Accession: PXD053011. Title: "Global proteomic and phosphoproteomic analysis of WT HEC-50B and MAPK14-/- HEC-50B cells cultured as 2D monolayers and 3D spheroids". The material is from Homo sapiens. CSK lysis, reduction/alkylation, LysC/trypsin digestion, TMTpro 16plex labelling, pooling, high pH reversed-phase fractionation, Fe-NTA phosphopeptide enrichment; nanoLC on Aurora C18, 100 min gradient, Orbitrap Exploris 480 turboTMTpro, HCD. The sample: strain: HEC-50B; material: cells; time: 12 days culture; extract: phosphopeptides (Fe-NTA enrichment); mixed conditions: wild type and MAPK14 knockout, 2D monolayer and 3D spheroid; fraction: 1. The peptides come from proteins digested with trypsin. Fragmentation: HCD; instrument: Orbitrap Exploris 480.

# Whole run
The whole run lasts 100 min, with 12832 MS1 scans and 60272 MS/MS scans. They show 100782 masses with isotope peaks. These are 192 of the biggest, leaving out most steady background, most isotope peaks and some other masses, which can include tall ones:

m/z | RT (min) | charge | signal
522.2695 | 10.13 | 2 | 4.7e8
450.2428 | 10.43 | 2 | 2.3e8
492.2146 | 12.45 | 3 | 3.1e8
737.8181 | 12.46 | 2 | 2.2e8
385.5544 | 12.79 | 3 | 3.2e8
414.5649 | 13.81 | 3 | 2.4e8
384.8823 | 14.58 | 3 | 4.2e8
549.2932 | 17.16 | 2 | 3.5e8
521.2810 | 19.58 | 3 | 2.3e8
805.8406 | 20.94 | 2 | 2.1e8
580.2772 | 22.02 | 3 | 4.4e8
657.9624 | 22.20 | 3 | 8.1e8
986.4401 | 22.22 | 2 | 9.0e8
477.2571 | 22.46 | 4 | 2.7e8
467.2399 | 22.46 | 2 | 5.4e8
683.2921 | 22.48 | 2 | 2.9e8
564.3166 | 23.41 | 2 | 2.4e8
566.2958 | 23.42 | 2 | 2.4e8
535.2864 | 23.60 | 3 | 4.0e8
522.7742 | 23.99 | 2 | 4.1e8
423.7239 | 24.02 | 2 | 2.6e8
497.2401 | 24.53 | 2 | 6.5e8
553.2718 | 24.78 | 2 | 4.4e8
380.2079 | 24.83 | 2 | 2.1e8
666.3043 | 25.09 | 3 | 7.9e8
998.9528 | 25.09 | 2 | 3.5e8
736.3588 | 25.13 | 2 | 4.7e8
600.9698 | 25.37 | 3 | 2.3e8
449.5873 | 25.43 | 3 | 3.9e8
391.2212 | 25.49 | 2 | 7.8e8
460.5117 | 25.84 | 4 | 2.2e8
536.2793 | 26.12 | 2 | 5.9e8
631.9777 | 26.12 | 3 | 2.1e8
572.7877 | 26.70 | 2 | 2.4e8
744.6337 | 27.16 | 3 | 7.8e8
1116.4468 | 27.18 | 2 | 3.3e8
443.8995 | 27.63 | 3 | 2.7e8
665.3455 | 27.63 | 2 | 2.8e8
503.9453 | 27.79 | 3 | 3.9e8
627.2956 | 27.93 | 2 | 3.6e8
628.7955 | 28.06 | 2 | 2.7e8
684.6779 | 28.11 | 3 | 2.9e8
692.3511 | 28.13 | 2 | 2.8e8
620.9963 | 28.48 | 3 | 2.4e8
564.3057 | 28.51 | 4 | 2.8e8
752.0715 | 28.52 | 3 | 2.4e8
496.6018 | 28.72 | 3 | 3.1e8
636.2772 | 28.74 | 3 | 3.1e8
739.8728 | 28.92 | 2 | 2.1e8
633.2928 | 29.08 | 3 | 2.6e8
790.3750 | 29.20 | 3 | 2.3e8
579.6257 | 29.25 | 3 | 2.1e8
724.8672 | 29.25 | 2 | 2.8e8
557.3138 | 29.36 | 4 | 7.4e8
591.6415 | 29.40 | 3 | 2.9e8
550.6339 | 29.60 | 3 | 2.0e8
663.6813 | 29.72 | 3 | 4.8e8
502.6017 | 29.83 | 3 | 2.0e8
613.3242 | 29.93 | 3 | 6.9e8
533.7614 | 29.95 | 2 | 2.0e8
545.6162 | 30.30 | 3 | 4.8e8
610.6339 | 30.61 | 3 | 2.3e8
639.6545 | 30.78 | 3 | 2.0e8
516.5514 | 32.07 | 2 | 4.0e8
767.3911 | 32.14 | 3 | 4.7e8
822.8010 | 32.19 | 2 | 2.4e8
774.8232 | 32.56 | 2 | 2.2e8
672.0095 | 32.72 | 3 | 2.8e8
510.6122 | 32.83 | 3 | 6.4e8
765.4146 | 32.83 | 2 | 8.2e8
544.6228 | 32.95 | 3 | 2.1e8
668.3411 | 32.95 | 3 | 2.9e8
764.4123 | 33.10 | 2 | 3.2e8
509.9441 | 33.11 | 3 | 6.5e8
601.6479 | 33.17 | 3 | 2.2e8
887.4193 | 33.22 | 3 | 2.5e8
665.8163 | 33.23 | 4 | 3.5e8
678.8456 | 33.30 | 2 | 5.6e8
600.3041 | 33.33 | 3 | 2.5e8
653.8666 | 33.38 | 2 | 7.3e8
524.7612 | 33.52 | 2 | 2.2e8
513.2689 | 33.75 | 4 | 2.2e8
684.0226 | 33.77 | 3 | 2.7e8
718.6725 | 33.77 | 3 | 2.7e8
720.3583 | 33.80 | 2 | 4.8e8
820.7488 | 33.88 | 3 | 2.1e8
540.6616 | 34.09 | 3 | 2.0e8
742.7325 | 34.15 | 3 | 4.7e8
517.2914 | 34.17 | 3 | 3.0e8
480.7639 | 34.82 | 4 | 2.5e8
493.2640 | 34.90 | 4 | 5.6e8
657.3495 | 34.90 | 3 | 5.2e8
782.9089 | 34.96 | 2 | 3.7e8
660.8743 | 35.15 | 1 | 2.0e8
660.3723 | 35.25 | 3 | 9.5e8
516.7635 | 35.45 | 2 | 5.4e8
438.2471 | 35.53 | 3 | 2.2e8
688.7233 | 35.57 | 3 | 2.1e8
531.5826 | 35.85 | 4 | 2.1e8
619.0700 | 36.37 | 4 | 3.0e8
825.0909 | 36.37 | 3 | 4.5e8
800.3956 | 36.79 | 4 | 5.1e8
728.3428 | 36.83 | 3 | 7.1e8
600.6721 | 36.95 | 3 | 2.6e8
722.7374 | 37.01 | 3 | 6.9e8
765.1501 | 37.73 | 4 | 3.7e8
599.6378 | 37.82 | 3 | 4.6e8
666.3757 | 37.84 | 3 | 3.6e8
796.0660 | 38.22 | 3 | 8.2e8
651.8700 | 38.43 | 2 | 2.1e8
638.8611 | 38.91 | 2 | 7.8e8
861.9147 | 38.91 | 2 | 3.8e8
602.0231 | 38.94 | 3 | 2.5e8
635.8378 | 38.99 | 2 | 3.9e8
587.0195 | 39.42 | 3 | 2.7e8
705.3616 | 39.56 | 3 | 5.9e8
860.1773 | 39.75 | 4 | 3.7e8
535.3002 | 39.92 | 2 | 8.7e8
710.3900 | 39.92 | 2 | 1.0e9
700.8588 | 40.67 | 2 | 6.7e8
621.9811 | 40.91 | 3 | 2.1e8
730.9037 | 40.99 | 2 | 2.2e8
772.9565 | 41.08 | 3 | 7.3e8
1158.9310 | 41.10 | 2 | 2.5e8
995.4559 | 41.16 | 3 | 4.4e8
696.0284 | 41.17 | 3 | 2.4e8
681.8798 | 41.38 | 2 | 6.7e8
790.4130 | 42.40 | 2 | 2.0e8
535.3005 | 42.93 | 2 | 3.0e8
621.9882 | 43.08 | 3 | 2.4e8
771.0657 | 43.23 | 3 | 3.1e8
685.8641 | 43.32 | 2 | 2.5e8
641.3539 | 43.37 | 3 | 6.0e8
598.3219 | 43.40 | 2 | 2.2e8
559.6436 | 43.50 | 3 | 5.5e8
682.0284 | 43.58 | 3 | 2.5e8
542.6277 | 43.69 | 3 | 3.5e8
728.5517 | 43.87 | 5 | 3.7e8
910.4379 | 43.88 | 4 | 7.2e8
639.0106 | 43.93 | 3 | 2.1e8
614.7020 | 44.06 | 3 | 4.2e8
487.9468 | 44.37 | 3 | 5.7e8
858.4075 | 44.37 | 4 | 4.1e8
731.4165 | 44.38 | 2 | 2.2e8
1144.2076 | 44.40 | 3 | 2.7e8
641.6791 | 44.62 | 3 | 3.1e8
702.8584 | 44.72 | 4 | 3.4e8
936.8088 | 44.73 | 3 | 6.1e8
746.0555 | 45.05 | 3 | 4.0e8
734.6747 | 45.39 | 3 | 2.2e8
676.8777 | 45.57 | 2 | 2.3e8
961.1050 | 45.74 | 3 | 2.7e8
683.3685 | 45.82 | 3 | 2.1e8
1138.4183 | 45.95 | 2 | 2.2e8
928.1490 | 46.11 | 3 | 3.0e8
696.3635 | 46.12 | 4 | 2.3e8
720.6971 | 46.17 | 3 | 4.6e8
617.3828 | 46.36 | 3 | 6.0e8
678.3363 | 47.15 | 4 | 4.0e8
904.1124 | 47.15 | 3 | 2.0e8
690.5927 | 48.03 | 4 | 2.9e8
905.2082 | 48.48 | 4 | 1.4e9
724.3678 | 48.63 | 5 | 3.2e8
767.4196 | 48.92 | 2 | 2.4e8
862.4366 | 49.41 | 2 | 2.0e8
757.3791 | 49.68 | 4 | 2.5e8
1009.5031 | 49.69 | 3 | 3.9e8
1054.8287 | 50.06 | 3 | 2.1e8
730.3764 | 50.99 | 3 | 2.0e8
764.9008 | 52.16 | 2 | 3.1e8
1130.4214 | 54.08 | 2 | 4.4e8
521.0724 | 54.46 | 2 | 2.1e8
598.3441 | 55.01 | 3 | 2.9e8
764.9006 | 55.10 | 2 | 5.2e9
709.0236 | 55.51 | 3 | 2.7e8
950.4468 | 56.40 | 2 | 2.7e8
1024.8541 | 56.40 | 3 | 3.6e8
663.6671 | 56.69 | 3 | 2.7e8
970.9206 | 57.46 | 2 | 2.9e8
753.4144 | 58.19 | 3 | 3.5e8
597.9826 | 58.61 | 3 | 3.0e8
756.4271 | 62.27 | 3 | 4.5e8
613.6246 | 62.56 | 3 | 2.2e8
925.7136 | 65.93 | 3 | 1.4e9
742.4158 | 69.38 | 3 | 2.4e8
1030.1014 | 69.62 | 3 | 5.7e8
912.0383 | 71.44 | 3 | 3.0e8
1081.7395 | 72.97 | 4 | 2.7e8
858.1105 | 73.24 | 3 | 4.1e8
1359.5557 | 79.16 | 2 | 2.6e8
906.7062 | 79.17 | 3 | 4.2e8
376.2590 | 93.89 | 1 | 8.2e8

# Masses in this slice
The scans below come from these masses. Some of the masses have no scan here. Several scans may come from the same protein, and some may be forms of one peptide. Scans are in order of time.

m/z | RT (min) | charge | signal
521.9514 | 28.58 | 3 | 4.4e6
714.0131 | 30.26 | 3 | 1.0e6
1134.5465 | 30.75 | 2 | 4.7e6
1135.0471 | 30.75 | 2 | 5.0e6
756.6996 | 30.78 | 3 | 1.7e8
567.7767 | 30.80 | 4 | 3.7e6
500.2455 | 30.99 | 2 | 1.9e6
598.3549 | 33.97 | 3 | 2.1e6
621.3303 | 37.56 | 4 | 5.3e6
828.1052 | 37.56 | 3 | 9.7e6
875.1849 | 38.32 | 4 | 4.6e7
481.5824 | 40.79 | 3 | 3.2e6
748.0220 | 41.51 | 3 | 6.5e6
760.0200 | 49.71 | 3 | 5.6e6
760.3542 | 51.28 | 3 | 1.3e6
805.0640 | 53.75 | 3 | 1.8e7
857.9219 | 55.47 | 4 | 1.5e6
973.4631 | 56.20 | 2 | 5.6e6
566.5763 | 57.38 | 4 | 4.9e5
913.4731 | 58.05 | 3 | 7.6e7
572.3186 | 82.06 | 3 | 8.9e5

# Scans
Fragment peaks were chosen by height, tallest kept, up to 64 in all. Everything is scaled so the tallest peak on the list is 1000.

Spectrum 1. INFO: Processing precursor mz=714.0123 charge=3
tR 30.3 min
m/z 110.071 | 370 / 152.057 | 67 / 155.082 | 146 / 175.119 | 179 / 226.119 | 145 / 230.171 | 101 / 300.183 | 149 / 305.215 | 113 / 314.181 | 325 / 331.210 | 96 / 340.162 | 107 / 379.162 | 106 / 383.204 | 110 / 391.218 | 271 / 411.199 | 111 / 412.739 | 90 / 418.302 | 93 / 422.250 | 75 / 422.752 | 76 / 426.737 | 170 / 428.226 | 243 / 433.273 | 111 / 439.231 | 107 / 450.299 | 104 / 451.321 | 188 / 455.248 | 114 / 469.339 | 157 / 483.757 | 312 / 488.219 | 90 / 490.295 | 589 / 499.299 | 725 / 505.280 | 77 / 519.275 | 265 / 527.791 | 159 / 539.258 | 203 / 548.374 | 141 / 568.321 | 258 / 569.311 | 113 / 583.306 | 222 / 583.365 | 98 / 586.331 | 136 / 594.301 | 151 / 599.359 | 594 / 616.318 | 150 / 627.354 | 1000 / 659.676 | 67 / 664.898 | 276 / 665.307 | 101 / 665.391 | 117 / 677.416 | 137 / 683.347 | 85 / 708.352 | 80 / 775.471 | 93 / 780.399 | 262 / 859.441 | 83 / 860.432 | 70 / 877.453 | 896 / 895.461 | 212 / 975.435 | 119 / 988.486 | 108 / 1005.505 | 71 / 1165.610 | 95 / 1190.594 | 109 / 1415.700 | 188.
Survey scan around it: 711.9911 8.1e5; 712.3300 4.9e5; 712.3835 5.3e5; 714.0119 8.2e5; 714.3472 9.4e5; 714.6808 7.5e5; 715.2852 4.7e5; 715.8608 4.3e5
Rank 1: (tmtpro)-GAGHPGAGGAQPPDS(ph)PAGVR - confident, 99%
Peaks accounted for: 110.071 is imm(H) | 155.082 is internal PG | 175.119 is y1+ | 226.119 is internal QP | 305.215 is cleaved tag | 314.181 is b4++ | 331.210 is y3+ | 340.162 is internal PGAGG | 391.218 is b6++ | 411.199 is internal PGAGGA | 426.737 is b7++ | 433.273 is b2+ | 439.231 is y9-H3PO4++ | 455.248 is b8++ | 483.757 is b9++ | 488.219 is y9++ | 490.295 is b3+ | 499.299 is y5+ | 519.275 is b10++ | 568.321 is y6-H3PO4+ | 583.306 is b11++ | 599.359 is a4+ | 627.354 is b4+ | 683.347 is y7-H3PO4+ | 708.352 is y16-H3PO4++ | 780.399 is y8-H3PO4+ | 877.453 is y9-H3PO4+ | 975.435 is y9+ | 1005.505 is y10-H3PO4+ | 1165.610 is b11+ | 1190.594 is y13-H3PO4+ | 1415.700 is y16-H3PO4+

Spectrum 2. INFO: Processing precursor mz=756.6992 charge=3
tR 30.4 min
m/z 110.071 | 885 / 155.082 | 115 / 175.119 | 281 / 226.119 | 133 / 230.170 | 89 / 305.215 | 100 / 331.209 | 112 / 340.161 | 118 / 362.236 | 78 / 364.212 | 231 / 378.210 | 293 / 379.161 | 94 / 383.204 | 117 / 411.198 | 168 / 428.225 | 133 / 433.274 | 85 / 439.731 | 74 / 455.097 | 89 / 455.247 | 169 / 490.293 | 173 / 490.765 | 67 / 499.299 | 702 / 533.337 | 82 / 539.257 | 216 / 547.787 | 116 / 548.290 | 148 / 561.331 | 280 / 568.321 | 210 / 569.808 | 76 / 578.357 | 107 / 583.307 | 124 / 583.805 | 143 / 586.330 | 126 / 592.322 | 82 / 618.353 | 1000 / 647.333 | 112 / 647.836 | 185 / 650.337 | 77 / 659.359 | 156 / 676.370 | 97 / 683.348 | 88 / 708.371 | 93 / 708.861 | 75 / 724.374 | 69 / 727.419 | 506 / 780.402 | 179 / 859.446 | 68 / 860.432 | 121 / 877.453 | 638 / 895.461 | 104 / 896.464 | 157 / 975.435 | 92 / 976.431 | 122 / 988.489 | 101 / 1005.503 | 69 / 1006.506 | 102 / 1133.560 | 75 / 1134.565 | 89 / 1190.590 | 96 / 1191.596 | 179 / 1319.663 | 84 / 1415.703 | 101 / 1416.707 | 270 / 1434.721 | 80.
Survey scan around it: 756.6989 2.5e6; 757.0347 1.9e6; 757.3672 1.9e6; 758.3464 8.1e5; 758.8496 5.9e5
Relative to scan 1, this peptide measures about 128.06 Da heavier. The peaks in common include scan 1's b2+, b3+, y1+, y3+, y5+ and y9+. Moved by the same mass, divided by the ion's charge: that scan's b4++ to 378.210 (b6++ here), b6++ to 455.247 (b8++ here), b7++ to 490.765 (b9++ here), b9++ to 547.787 (b11++ here), b10++ to 583.307 (b12++ here).
Rank 1: (tmtpro)-GAGAGHPGAGGAQPPDS(ph)PAGVR - confident, 99%
Peaks accounted for: 110.071 is imm(H) | 155.082 is internal PG | 175.119 is y1+ | 226.119 is internal QP | 305.215 is cleaved tag | 331.209 is y3+ | 340.161 is internal PGAGG | 362.236 is b1+ | 378.210 is b6++ | 411.198 is internal PGAGGA | 433.274 is b2+ | 455.247 is b8++ | 490.293 is b3+ | 490.765 is b9++ | 499.299 is y5+ | 533.337 is a4+ | 547.787 is b11++ | 548.290 is b11++ 13C | 561.331 is b4+ | 568.321 is y6-H3PO4+ | 583.307 is b12++ | 583.805 is b12++ 13C | 618.353 is b5+ | 647.333 is b13++ | 683.348 is y7-H3PO4+ | 780.402 is y8-H3PO4+ | 877.453 is y9-H3PO4+ | 975.435 is y9+ | 1005.503 is y10-H3PO4+ | 1133.560 is y12-H3PO4+ | 1134.565 is y12-H3PO4+ 13C | 1190.590 is y13-H3PO4+ | 1415.703 is y16-H3PO4+

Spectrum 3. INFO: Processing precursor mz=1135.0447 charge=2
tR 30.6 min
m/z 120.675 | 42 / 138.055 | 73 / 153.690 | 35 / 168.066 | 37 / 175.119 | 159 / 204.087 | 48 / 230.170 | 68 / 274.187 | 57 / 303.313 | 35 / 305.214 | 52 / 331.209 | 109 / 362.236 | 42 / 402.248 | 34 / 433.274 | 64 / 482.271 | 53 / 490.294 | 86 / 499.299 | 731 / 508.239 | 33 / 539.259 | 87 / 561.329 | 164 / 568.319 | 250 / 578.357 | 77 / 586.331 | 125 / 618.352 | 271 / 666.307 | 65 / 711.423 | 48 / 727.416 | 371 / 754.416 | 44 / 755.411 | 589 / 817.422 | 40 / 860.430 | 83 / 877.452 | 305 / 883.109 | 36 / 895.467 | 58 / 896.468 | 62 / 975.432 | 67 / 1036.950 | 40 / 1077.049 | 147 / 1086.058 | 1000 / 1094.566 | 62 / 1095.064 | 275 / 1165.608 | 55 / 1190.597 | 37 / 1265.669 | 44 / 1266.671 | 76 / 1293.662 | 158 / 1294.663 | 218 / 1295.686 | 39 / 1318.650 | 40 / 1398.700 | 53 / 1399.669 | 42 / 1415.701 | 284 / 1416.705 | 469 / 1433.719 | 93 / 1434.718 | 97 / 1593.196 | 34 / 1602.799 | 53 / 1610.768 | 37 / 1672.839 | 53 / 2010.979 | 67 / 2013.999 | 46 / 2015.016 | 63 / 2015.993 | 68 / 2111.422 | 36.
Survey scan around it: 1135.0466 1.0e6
Rank 1: (tmtpro)-GAGAGHPGAGGAQPPDS(ph)PAGVR picked at isotope +1 - confident, 99%
Peaks accounted for: 175.119 is y1+ | 274.187 is y2+ | 305.214 is cleaved tag | 331.209 is y3+ | 362.236 is b1+ | 402.248 is y4+ | 433.274 is b2+ | 482.271 is y5-NH3+ | 490.294 is b3+ | 499.299 is y5+ | 561.329 is b4+ | 568.319 is y6-H3PO4+ | 618.352 is b5+ | 727.416 is a6+ | 755.411 is b6+ | 877.452 is y9-H3PO4+ | 975.432 is y9+ | 1094.566 is b11+ | 1165.608 is b12+ | 1190.597 is y13-H3PO4+ | 1265.669 is a13+ | 1266.671 is a13+ 13C | 1293.662 is b13+ | 1294.663 is b13+ 13C | 1318.650 is y15-H3PO4+ | 1415.701 is y16-H3PO4+ | 1416.705 is y16-H3PO4+ 13C | 1602.799 is b16+

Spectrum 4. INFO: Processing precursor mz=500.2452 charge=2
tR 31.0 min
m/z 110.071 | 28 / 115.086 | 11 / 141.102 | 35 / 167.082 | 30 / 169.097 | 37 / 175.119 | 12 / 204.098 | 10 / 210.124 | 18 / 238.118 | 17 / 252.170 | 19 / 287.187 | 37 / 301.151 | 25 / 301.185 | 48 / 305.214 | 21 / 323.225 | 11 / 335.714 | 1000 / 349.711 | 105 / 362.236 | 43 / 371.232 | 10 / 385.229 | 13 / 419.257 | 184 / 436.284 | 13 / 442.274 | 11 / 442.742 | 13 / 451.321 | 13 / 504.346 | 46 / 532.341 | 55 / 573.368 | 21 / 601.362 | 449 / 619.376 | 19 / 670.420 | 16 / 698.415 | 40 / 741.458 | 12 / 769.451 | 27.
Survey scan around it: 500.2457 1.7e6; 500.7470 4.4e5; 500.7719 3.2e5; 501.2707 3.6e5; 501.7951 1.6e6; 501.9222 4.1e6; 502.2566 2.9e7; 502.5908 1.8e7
Rank 1: (tmtpro)-GGLS(ph)PAN - confident, 99%
Peaks accounted for: 204.098 is y2+ | 301.151 is y3+ | 305.214 is cleaved tag | 362.236 is b1+ | 419.257 is b2+ | 504.346 is a3+ | 532.341 is b3+ | 601.362 is b4-H3PO4+ | 698.415 is b5-H3PO4+ | 769.451 is b6-H3PO4+

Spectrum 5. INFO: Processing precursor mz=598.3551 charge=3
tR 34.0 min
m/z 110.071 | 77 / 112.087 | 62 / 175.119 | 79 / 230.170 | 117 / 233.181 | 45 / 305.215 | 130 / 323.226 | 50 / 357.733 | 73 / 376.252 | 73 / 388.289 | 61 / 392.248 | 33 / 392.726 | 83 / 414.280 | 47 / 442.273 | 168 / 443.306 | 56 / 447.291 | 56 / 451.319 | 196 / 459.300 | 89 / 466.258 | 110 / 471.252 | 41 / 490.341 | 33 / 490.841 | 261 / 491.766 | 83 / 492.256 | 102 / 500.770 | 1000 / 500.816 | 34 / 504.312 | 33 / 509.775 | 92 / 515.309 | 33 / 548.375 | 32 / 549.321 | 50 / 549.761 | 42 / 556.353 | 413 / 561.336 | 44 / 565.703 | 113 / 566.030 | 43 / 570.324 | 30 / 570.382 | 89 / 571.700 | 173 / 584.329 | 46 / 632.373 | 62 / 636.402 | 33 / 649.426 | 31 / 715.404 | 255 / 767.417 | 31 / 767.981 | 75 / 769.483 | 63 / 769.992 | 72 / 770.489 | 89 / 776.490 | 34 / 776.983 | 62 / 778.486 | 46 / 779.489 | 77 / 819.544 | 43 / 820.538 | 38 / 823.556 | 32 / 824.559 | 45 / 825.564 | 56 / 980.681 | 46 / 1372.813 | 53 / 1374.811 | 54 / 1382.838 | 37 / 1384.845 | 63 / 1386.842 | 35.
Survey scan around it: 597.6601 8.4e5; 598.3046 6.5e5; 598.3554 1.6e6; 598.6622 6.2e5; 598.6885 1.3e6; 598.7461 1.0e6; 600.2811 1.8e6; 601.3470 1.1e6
Rank 1: (tmtpro)-AAGGAT(ph)PK(tmtpro)K(tmtpro) - confident, 99%
Peaks accounted for: 305.215 is cleaved tag | 376.252 is b1+ | 447.291 is b2+ | 451.319 is y1+ | 490.841 is y3++ | 504.312 is b3+ | 561.336 is b4+ | 565.703 is p-H3PO4+++ | 632.373 is b5+ | 715.404 is b6-H3PO4+ | 980.681 is y3+

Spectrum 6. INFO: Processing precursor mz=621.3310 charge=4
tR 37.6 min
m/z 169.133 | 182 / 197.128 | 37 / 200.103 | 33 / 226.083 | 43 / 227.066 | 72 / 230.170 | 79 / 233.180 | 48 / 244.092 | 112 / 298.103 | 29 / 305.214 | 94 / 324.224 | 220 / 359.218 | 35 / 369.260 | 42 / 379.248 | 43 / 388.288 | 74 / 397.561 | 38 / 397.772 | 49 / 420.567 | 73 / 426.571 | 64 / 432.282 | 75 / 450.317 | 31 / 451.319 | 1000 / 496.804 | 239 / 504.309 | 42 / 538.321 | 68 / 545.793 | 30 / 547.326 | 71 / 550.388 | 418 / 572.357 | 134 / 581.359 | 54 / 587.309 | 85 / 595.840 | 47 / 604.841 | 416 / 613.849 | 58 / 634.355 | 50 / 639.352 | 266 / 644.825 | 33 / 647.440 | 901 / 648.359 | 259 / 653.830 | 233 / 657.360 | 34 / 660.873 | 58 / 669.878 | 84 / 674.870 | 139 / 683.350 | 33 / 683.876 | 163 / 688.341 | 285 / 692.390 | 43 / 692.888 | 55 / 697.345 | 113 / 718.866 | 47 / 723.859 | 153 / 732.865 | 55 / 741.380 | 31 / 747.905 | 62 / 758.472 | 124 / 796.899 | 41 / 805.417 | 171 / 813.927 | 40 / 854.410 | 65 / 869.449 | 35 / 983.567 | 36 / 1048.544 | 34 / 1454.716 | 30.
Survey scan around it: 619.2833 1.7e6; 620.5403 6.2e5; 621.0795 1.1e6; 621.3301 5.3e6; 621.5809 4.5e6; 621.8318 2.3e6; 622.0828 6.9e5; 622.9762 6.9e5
Rank 1: (tmtpro)-K(tmtpro)GS(ph)ETDSAQDQPVK(tmtpro) - confident, 99%
Peaks accounted for: 169.133 is internal PV-CO | 197.128 is internal PV | 200.103 is internal AQ | 244.092 is internal QD | 305.214 is cleaved tag | 324.224 is y3++ | 369.260 is b1++ | 397.772 is b2++ | 432.282 is b3-H3PO4++ | 451.319 is y1+ | 496.804 is b4-H3PO4++ | 545.793 is b4++ | 547.326 is b5-H3PO4++ | 550.388 is y2+ | 587.309 is b5-H2O++ | 604.841 is b6-H3PO4++ | 644.825 is b6-H2O++ | 647.440 is y3+ | 648.359 is b7-H3PO4++ | 653.830 is b6++ | 683.876 is b8-H3PO4++ | 688.341 is b7-H2O++ | 697.345 is b7++ | 723.859 is b8-H2O++ | 732.865 is b8++ | 747.905 is b9-H3PO4++ | 758.472 is y4-NH3+ | 796.899 is b9++ | 805.417 is b10-H3PO4++ | 854.410 is b10++ | 869.449 is b11-H3PO4++

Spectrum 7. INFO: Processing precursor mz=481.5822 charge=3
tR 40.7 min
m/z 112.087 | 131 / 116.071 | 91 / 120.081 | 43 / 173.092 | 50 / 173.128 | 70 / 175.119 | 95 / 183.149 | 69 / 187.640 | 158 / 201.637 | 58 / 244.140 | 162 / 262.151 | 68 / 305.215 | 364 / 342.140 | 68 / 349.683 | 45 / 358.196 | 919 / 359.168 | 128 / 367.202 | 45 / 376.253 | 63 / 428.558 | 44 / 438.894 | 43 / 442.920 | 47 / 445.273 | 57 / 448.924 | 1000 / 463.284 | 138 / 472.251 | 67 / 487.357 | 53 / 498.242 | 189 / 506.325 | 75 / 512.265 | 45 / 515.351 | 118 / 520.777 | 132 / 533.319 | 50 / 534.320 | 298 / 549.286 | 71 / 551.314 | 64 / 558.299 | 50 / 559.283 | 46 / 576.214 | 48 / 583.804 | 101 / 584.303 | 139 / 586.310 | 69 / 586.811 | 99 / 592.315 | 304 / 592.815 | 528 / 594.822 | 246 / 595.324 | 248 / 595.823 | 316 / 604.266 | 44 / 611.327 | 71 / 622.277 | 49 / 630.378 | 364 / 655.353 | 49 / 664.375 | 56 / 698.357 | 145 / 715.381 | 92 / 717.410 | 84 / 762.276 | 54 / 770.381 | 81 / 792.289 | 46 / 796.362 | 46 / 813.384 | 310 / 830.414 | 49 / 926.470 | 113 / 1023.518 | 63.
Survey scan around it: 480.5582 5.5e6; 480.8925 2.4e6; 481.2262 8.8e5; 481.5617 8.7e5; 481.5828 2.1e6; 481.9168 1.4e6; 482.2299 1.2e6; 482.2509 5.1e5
Rank 1: unknown

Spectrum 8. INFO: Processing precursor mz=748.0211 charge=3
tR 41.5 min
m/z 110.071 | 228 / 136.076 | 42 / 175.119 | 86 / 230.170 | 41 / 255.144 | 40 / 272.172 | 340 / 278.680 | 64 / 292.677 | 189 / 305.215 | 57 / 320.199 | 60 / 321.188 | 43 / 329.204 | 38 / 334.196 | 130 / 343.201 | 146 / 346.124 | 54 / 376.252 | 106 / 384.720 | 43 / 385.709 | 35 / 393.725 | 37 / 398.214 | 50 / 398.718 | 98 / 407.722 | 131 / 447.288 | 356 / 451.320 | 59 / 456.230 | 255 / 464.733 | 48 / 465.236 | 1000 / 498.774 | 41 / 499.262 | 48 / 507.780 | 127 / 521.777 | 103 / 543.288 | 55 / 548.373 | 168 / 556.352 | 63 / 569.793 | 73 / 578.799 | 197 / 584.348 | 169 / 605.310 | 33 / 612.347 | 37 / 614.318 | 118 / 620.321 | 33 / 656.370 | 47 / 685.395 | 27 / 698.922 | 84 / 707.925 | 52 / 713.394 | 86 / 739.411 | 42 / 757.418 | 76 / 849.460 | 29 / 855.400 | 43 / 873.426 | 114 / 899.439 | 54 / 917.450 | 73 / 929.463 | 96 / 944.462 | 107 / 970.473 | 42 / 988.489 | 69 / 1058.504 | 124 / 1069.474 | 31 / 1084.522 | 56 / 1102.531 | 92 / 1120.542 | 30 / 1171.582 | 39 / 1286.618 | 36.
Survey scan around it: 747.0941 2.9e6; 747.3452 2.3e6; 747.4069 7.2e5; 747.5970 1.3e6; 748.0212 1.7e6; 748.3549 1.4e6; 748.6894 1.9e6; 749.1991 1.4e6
Rank 1: (tmtpro)-AAHTEDINAC(cam)TLTTS(ph)PR - probable, 85% or (tmtpro)-AAHTEDINAC(cam)TLT(ph)TSPR - unlikely, 10% or (tmtpro)-AAHTEDINAC(cam)TLTT(ph)SPR - unlikely, 5%
The doubt is over which residue is modified.
Fragments explained for the first candidate: 110.071 is imm(H) | 175.119 is y1+ | 255.144 is y2-NH3+ | 272.172 is y2+ | 292.677 is b3++ | 305.215 is cleaved tag | 334.196 is b4-H2O++ | 343.201 is b4++ | 346.124 is internal TED | 376.252 is b1+ | 398.718 is b5-H2O++ | 407.722 is b5++ | 447.288 is b2+ | 456.230 is b6-H2O++ | 465.236 is b6++ | 521.777 is b7++ | 543.288 is y5-H3PO4+ | 556.352 is a3+ | 569.793 is b8-H2O++ | 578.799 is b8++ | 584.348 is b3+ | 605.310 is b9-H2O++ | 614.318 is b9++ | 656.370 is y6-H3PO4+ | 685.395 is b4+ | 757.418 is y7-H3PO4+ | 855.400 is y7+ | 917.450 is y8-H3PO4+ | 929.463 is b6+ | 988.489 is y9-H3PO4+ | 1102.531 is y10-H3PO4+

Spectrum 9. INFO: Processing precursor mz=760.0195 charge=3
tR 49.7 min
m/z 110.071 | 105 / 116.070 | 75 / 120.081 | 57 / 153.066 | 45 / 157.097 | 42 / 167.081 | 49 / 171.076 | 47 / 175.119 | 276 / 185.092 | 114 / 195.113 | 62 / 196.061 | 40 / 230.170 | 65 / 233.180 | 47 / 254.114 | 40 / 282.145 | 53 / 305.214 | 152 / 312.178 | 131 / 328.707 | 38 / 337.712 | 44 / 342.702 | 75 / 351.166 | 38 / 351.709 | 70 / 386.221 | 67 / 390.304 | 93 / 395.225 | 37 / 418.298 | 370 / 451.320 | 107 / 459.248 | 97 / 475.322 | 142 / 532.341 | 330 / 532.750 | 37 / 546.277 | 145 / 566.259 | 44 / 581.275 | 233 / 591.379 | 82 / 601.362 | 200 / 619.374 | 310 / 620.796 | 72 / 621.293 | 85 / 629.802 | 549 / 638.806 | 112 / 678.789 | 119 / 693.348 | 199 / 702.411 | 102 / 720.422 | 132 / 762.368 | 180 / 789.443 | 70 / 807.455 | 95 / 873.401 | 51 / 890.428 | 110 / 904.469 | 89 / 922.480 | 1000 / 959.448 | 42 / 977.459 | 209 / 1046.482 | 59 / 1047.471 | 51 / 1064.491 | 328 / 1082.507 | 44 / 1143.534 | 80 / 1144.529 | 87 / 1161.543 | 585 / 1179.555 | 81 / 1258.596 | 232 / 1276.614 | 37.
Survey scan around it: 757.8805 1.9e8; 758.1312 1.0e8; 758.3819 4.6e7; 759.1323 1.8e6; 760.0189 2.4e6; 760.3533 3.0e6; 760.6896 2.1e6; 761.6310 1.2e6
Rank 1: (tmtpro)-LGGSTSDPPSSQS(ph)FSFHR - confident, 98%
Peaks accounted for: 110.071 is imm(H) | 120.081 is imm(F) | 157.097 is internal PS-CO | 167.081 is internal PS-H2O | 175.119 is y1+ | 185.092 is internal PS | 195.113 is internal PP | 282.145 is internal PPS | 305.214 is cleaved tag | 312.178 is y2+ | 390.304 is a1+ | 418.298 is b1+ | 459.248 is y3+ | 475.322 is b2+ | 532.341 is b3+ | 532.750 is y9-H3PO4++ | 546.277 is y4+ | 581.275 is y10-H3PO4++ | 591.379 is a4+ | 601.362 is b4-H2O+ | 619.374 is b4+ | 629.802 is y11-H3PO4++ | 678.789 is y11++ | 693.348 is y5+ | 702.411 is b5-H2O+ | 720.422 is b5+ | 762.368 is y6-H3PO4+ | 789.443 is b6-H2O+ | 807.455 is b6+ | 890.428 is y7-H3PO4+ | 904.469 is b7-H2O+ | 922.480 is b7+ | 977.459 is y8-H3PO4+ | 1064.491 is y9-H3PO4+ | 1161.543 is y10-H3PO4+ | 1258.596 is y11-H3PO4+

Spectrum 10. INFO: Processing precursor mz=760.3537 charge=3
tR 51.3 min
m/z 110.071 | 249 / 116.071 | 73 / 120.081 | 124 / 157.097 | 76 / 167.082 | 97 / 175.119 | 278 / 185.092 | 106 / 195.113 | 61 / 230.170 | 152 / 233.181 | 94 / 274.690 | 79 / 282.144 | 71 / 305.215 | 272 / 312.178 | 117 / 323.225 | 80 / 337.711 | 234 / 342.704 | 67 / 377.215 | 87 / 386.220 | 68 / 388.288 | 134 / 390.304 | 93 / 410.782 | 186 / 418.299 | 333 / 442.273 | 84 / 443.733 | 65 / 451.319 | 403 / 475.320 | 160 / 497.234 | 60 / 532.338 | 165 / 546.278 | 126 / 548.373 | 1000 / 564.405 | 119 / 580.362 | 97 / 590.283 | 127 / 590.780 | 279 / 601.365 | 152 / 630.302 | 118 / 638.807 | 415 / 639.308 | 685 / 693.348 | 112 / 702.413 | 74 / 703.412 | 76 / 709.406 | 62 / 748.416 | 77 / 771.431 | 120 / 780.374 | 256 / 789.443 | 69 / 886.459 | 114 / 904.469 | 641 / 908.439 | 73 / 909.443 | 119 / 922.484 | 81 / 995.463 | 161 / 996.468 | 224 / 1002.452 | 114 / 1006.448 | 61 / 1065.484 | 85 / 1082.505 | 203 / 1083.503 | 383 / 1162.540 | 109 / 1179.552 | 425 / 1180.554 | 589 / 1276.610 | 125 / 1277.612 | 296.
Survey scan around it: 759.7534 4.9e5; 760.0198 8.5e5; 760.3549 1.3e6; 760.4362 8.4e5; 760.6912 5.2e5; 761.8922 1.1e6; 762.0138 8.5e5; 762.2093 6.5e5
Rank 1: (tmtpro)-LGGS(ph)TSDPPSSQSFSFHR picked at isotope +1 - possible, 60% or (tmtpro)-LGGSTS(ph)DPPSSQSFSFHR picked at isotope +1 - unlikely, 20% or (tmtpro)-LGGST(ph)SDPPSSQSFSFHR picked at isotope +1 - unlikely, 15%
The doubt is over which residue is modified.
Fragments explained for the first candidate: 110.071 is imm(H) | 120.081 is imm(F) | 157.097 is internal PS-CO | 167.082 is internal PS-H2O | 175.119 is y1+ | 185.092 is internal PS | 195.113 is internal PP | 282.144 is internal PPS | 305.215 is cleaved tag | 312.178 is y2+ | 390.304 is a1+ | 418.299 is b1+ | 475.320 is b2+ | 497.234 is internal PPSSQ | 532.338 is b3+ | 546.278 is y4+ | 590.283 is y10++ | 590.780 is y10++ 13C | 601.365 is b4-H3PO4+ | 638.807 is y11++ | 639.308 is y11++ 13C | 693.348 is y5+ | 702.413 is b5-H3PO4+ | 703.412 is b5-H3PO4+ 13C | 780.374 is y6+ | 789.443 is b6-H3PO4+ | 904.469 is b7-H3PO4+ | 908.439 is y7+ | 909.443 is y7+ 13C | 995.463 is y8+ | 996.468 is y8+ 13C | 1002.452 is b7+ | 1065.484 is y9-NH3+ | 1082.505 is y9+ | 1083.503 is y9+ 13C | 1162.540 is y10-NH3+ | 1179.552 is y10+ | 1180.554 is y10+ 13C | 1276.610 is y11+ | 1277.612 is y11+ 13C

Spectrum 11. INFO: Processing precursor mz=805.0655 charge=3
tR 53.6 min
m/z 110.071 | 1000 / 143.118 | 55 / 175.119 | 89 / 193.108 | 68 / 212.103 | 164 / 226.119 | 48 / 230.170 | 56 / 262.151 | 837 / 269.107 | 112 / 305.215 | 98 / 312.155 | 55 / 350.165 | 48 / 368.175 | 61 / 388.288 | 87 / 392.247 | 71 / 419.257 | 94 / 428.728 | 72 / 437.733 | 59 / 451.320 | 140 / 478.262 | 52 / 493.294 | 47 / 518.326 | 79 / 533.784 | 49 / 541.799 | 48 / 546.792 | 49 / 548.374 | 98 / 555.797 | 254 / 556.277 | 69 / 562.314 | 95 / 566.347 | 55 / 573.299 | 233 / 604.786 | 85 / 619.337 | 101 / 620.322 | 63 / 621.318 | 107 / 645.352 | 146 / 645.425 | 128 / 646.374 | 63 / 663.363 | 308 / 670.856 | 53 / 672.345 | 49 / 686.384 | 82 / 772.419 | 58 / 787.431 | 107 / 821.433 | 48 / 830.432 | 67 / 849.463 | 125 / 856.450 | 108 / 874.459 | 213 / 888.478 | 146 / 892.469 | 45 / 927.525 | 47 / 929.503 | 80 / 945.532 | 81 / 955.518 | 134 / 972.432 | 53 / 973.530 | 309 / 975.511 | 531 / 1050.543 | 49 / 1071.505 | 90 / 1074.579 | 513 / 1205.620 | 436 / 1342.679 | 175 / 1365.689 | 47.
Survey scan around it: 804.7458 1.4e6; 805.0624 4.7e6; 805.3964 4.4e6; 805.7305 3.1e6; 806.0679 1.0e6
Rank 1: (tmtpro)-STS(ph)TPNVHMVSTTLPVDSR - possible, 60% or (tmtpro)-STST(ph)PNVHMVSTTLPVDSR - possible, 40%
The doubt is over which residue is modified.
Fragments explained for the first candidate: 110.071 is imm(H) | 175.119 is y1+ | 212.103 is internal PN | 262.151 is y2+ | 269.107 is internal HM | 305.215 is cleaved tag | 312.155 is internal PVD | 368.175 is internal VHM | 392.247 is b1+ | 493.294 is b2+ | 555.797 is b8-H3PO4++ | 556.277 is y5-NH3+ | 562.314 is b3-H3PO4+ | 573.299 is y5+ | 604.786 is b8++ | 621.318 is b9-H3PO4++ | 663.363 is b4-H3PO4+ | 670.856 is b10-H3PO4++ | 686.384 is y6+ | 787.431 is y7+ | 874.459 is b6-H3PO4+ | 888.478 is y8+ | 972.432 is b6+ | 973.530 is b7-H3PO4+ | 975.511 is y9+ | 1071.505 is b7+ | 1074.579 is y10+ | 1205.620 is y11+ | 1342.679 is y12+

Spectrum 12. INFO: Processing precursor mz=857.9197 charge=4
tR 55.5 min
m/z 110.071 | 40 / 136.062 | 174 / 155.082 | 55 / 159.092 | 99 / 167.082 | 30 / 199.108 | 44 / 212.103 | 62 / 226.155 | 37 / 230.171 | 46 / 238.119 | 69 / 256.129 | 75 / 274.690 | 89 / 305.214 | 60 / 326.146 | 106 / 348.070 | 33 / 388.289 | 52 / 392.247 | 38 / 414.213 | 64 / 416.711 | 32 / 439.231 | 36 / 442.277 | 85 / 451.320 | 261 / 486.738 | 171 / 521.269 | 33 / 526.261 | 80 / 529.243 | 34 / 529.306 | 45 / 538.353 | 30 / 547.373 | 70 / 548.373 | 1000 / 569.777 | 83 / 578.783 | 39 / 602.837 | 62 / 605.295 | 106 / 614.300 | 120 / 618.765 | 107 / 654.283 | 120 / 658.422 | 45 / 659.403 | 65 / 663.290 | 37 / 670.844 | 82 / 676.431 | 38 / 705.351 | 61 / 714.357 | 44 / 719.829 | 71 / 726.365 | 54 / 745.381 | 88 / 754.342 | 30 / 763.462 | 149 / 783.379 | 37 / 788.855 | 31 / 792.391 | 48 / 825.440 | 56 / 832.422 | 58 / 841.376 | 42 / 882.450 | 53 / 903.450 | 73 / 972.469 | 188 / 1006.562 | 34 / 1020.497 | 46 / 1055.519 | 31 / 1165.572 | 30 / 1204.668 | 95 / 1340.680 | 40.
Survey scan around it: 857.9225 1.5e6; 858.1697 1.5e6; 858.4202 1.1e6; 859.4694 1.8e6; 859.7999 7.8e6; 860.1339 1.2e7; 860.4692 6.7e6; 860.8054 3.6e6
Rank 1: (tmtpro)-SHSESAS(ph)PSALSSSPNNLSPTGWSQPK(tmtpro) - confident, 98%
Peaks accounted for: 110.071 is imm(H) | 159.092 is imm(W) | 199.108 is internal PT | 212.103 is internal PN | 238.119 is internal PSA-H2O | 256.129 is internal PSA | 274.690 is y2++ | 305.214 is cleaved tag | 326.146 is internal PNN | 392.247 is b1+ | 416.711 is b5++ | 439.231 is internal PNNL | 451.320 is y1+ | 486.738 is b7-H3PO4++ | 526.261 is internal PNNLS | 529.243 is internal PTGWS | 529.306 is b2+ | 548.373 is y2+ | 578.783 is b9-H3PO4++ | 602.837 is y8++ | 614.300 is b10-H3PO4++ | 618.765 is b9-H2O++ | 654.283 is b10-H2O++ | 658.422 is y3-H2O+ | 659.403 is y3-NH3+ | 663.290 is b10++ | 670.844 is b11-H3PO4++ | 676.431 is y3+ | 714.357 is b12-H3PO4++ | 719.829 is b11++ | 745.381 is b4+ | 754.342 is b12-H2O++ | 763.462 is y4+ | 832.422 is b5+ | 841.376 is b14-H2O++ | 903.450 is b6+ | 972.469 is b7-H3PO4+ | 1006.562 is y6+ | 1020.497 is b18-H3PO4++ | 1204.668 is y8+ | 1340.680 is b11-H3PO4+

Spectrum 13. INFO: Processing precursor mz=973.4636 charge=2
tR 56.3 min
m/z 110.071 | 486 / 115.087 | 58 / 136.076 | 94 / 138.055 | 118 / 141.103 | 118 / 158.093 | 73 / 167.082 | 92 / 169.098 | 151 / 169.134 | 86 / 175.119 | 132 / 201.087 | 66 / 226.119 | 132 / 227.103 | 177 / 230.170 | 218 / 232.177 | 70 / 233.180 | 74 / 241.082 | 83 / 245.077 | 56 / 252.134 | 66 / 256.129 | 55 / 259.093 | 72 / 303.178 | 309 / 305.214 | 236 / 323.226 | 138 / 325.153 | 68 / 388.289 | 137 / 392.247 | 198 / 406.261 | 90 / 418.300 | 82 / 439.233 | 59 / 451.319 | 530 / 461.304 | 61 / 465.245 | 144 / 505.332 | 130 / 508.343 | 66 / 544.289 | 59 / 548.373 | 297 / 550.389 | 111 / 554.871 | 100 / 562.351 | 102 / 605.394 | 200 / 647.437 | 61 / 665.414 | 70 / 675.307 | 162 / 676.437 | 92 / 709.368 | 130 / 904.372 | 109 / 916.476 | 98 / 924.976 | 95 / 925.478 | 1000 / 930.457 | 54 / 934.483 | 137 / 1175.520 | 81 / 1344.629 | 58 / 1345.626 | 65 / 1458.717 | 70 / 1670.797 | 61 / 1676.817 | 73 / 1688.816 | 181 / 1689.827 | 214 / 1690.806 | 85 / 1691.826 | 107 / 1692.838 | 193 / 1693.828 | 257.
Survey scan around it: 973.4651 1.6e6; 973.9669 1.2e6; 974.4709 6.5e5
Rank 1: (tmtpro)-SLGLS(ph)LSGGDQEDAGR - likely, 65% or (tmtpro)-SLGLSLS(ph)GGDQEDAGR - unlikely, 25%
The doubt is over which residue is modified.
Fragments explained for the first candidate: 158.093 is y1-NH3+ | 175.119 is y1+ | 303.178 is y3+ | 305.214 is cleaved tag | 392.247 is b1+ | 505.332 is b2+ | 562.351 is b3+ | 675.307 is y6+ | 904.372 is y9+

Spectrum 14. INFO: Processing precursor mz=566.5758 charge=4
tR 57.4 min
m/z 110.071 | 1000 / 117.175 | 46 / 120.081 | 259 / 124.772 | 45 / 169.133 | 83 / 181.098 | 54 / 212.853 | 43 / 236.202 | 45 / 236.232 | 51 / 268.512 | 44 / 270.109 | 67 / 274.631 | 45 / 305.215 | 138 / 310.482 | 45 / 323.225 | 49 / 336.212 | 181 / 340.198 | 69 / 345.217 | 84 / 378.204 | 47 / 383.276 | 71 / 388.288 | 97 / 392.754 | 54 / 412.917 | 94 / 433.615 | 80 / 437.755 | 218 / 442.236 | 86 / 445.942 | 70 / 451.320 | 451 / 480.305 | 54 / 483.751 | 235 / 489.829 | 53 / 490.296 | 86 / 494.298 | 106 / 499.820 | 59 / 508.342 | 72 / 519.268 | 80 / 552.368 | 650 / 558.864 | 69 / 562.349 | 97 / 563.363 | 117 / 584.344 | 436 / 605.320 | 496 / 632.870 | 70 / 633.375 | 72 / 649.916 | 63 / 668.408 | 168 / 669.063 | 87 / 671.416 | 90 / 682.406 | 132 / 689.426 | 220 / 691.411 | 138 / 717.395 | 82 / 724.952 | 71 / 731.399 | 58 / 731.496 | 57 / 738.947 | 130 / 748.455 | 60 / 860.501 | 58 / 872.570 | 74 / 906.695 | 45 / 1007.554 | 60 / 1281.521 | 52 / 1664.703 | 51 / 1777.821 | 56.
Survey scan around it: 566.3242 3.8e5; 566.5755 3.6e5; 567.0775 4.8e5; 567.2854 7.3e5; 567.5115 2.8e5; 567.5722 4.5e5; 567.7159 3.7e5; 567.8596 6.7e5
Rank 1: (tmtpro)-GQDIRIPT(ph)PVIHTK(tmtpro) - confident, 99%
Peaks accounted for: 110.071 is imm(H) | 305.215 is cleaved tag | 336.212 is y3-H2O++ | 345.217 is y3++ | 383.276 is internal IRI | 392.754 is y4-H2O++ | 437.755 is b5++ | 451.320 is y1+ | 490.296 is b2+ | 494.298 is b6++ | 499.820 is y6++ | 552.368 is y2+ | 584.344 is b8-H3PO4++ | 605.320 is b3+ | 632.870 is b9-H3PO4++ | 633.375 is b9-H3PO4++ 13C | 671.416 is y3-H2O+ | 682.406 is b10-H3PO4++ | 689.426 is y3+ | 731.399 is b10++ | 738.947 is b11-H3PO4++

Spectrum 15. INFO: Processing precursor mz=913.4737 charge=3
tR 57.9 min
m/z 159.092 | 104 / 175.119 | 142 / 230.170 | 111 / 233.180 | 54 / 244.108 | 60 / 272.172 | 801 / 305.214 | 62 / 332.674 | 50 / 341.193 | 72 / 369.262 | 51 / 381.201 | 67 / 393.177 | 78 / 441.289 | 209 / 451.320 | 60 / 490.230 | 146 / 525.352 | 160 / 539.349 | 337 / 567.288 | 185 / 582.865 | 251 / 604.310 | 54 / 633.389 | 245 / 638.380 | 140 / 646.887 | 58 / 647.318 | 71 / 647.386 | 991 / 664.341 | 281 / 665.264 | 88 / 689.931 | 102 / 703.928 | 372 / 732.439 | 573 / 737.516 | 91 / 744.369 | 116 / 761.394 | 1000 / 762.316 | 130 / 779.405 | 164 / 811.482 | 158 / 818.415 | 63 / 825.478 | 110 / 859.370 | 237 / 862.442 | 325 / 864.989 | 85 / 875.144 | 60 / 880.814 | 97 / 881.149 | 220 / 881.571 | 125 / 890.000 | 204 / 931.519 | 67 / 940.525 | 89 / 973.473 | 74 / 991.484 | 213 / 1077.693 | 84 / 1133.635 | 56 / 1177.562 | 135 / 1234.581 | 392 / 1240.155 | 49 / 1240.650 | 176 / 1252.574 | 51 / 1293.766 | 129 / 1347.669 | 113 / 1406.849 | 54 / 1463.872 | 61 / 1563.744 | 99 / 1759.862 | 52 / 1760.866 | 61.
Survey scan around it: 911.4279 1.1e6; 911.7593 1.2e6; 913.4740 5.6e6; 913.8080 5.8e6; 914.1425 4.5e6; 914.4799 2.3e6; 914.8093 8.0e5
Rank 1: (tmtpro)-K(tmtpro)GSPVSEIGWETPPPES(ph)PR - confident, 99%
Peaks accounted for: 159.092 is imm(W) | 175.119 is y1+ | 244.108 is internal GW | 272.172 is y2+ | 305.214 is cleaved tag | 332.674 is y6-H3PO4++ | 341.193 is y3-H3PO4+ | 369.262 is b1++ | 381.201 is y7-H3PO4++ | 441.289 is b3++ | 539.349 is b5++ | 567.288 is y5-H3PO4+ | 582.865 is b6++ | 638.380 is b7-H2O++ | 647.386 is b7++ | 664.341 is y6-H3PO4+ | 665.264 is y5+ | 703.928 is b8++ | 732.439 is b9++ | 737.516 is b1+ | 761.394 is y7-H3PO4+ | 762.316 is y6+ | 825.478 is b10++ | 859.370 is y7+ | 862.442 is y8-H3PO4+ | 880.814 is p-H3PO4+++ | 881.149 is p-H3PO4+++ 13C | 881.571 is b3+ | 890.000 is b11++ | 931.519 is b12-H2O++ | 940.525 is b12++ | 991.484 is y9-H3PO4+ | 1077.693 is b5+ | 1177.562 is y10-H3PO4+ | 1234.581 is y11-H3PO4+ | 1293.766 is b7+ | 1347.669 is y12-H3PO4+ | 1406.849 is b8+ | 1463.872 is b9+ | 1563.744 is y14-H3PO4+ | 1759.862 is y16-H3PO4+ | 1760.866 is y16-H3PO4+ 13C

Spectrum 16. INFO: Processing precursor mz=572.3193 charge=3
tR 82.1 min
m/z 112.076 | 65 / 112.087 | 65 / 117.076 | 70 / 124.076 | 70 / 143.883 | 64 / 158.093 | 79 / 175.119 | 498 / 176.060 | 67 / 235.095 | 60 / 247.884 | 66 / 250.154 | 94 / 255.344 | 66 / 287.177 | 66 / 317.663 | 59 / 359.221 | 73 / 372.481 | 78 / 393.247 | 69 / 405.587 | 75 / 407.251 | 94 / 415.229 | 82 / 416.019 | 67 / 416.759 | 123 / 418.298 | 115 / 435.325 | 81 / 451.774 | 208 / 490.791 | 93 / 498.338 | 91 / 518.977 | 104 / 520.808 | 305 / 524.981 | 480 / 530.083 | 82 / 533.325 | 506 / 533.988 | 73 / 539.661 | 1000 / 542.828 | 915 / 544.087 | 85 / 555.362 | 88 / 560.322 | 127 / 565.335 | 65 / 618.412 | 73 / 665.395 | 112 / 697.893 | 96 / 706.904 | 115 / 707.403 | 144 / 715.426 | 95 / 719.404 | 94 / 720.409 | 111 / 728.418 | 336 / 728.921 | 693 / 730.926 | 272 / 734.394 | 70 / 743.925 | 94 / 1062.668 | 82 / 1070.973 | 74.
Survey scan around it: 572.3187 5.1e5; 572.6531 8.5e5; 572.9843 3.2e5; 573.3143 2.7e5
Rank 1: none found

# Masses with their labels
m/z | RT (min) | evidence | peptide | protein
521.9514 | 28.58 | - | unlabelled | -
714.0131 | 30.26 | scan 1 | (tmtpro)-GAGHPGAGGAQPPDS(ph)PAGVR | SNTB1
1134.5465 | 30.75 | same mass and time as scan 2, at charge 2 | (tmtpro)-GAGAGHPGAGGAQPPDS(ph)PAGVR | SNTB1
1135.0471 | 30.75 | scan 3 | (tmtpro)-GAGAGHPGAGGAQPPDS(ph)PAGVR picked at isotope +1 | SNTB1
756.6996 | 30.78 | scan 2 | (tmtpro)-GAGAGHPGAGGAQPPDS(ph)PAGVR | SNTB1
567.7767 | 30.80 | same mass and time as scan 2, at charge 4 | (tmtpro)-GAGAGHPGAGGAQPPDS(ph)PAGVR | SNTB1
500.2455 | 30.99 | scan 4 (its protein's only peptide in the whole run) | (tmtpro)-GGLS(ph)PAN | NMT1 (rests on one peptide)
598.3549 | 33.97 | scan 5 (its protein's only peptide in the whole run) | (tmtpro)-AAGGAT(ph)PK(tmtpro)K(tmtpro) | H1-2 (rests on one peptide)
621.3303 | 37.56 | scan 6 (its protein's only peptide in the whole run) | (tmtpro)-K(tmtpro)GS(ph)ETDSAQDQPVK(tmtpro) | NMT1 (rests on one peptide)
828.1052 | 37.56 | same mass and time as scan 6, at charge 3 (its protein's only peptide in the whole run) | (tmtpro)-K(tmtpro)GS(ph)ETDSAQDQPVK(tmtpro) | NMT1 (rests on one peptide)
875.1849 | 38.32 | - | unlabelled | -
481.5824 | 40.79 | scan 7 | unlabelled | -
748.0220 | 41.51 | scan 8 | (tmtpro)-AAHTEDINAC(cam)TLTTS(ph)PR (site uncertain) | RAF1
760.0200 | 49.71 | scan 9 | (tmtpro)-LGGSTSDPPSSQS(ph)FSFHR | SNTB1
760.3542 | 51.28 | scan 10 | (tmtpro)-LGGS(ph)TSDPPSSQSFSFHR picked at isotope +1 (site uncertain) | SNTB1
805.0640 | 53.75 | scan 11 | (tmtpro)-STS(ph)TPNVHMVSTTLPVDSR (site uncertain) | RAF1
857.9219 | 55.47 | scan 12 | (tmtpro)-SHSESAS(ph)PSALSSSPNNLSPTGWSQPK(tmtpro) | RAF1
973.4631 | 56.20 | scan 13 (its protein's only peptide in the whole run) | (tmtpro)-SLGLS(ph)LSGGDQEDAGR (site uncertain) | NAGK (rests on one peptide)
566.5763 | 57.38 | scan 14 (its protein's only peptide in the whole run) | (tmtpro)-GQDIRIPT(ph)PVIHTK(tmtpro) | CKMT1A (rests on one peptide)
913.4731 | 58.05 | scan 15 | (tmtpro)-K(tmtpro)GSPVSEIGWETPPPES(ph)PR | SNTB1
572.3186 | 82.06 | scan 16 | unlabelled | -

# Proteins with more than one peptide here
- Scans 1, 2, 3, 9, 10 and 15: 4 peptides of Beta-1-syntrophin (SNTB1, Q13884). These scans cover residues 71-92 and 203-239 of its 538 residues.
- Scans 4 and 6: 2 peptides of Glycylpeptide N-tetradecanoyltransferase 1 (NMT1, P30419). These scans cover residues 44-50 and 67-80 of its 496 residues.
- Scans 8, 11 and 12: 3 peptides of RAF proto-oncogene serine/threonine-protein kinase (RAF1, P04049). These scans cover residues 257-275, 283-309 and 628-644 of its 648 residues.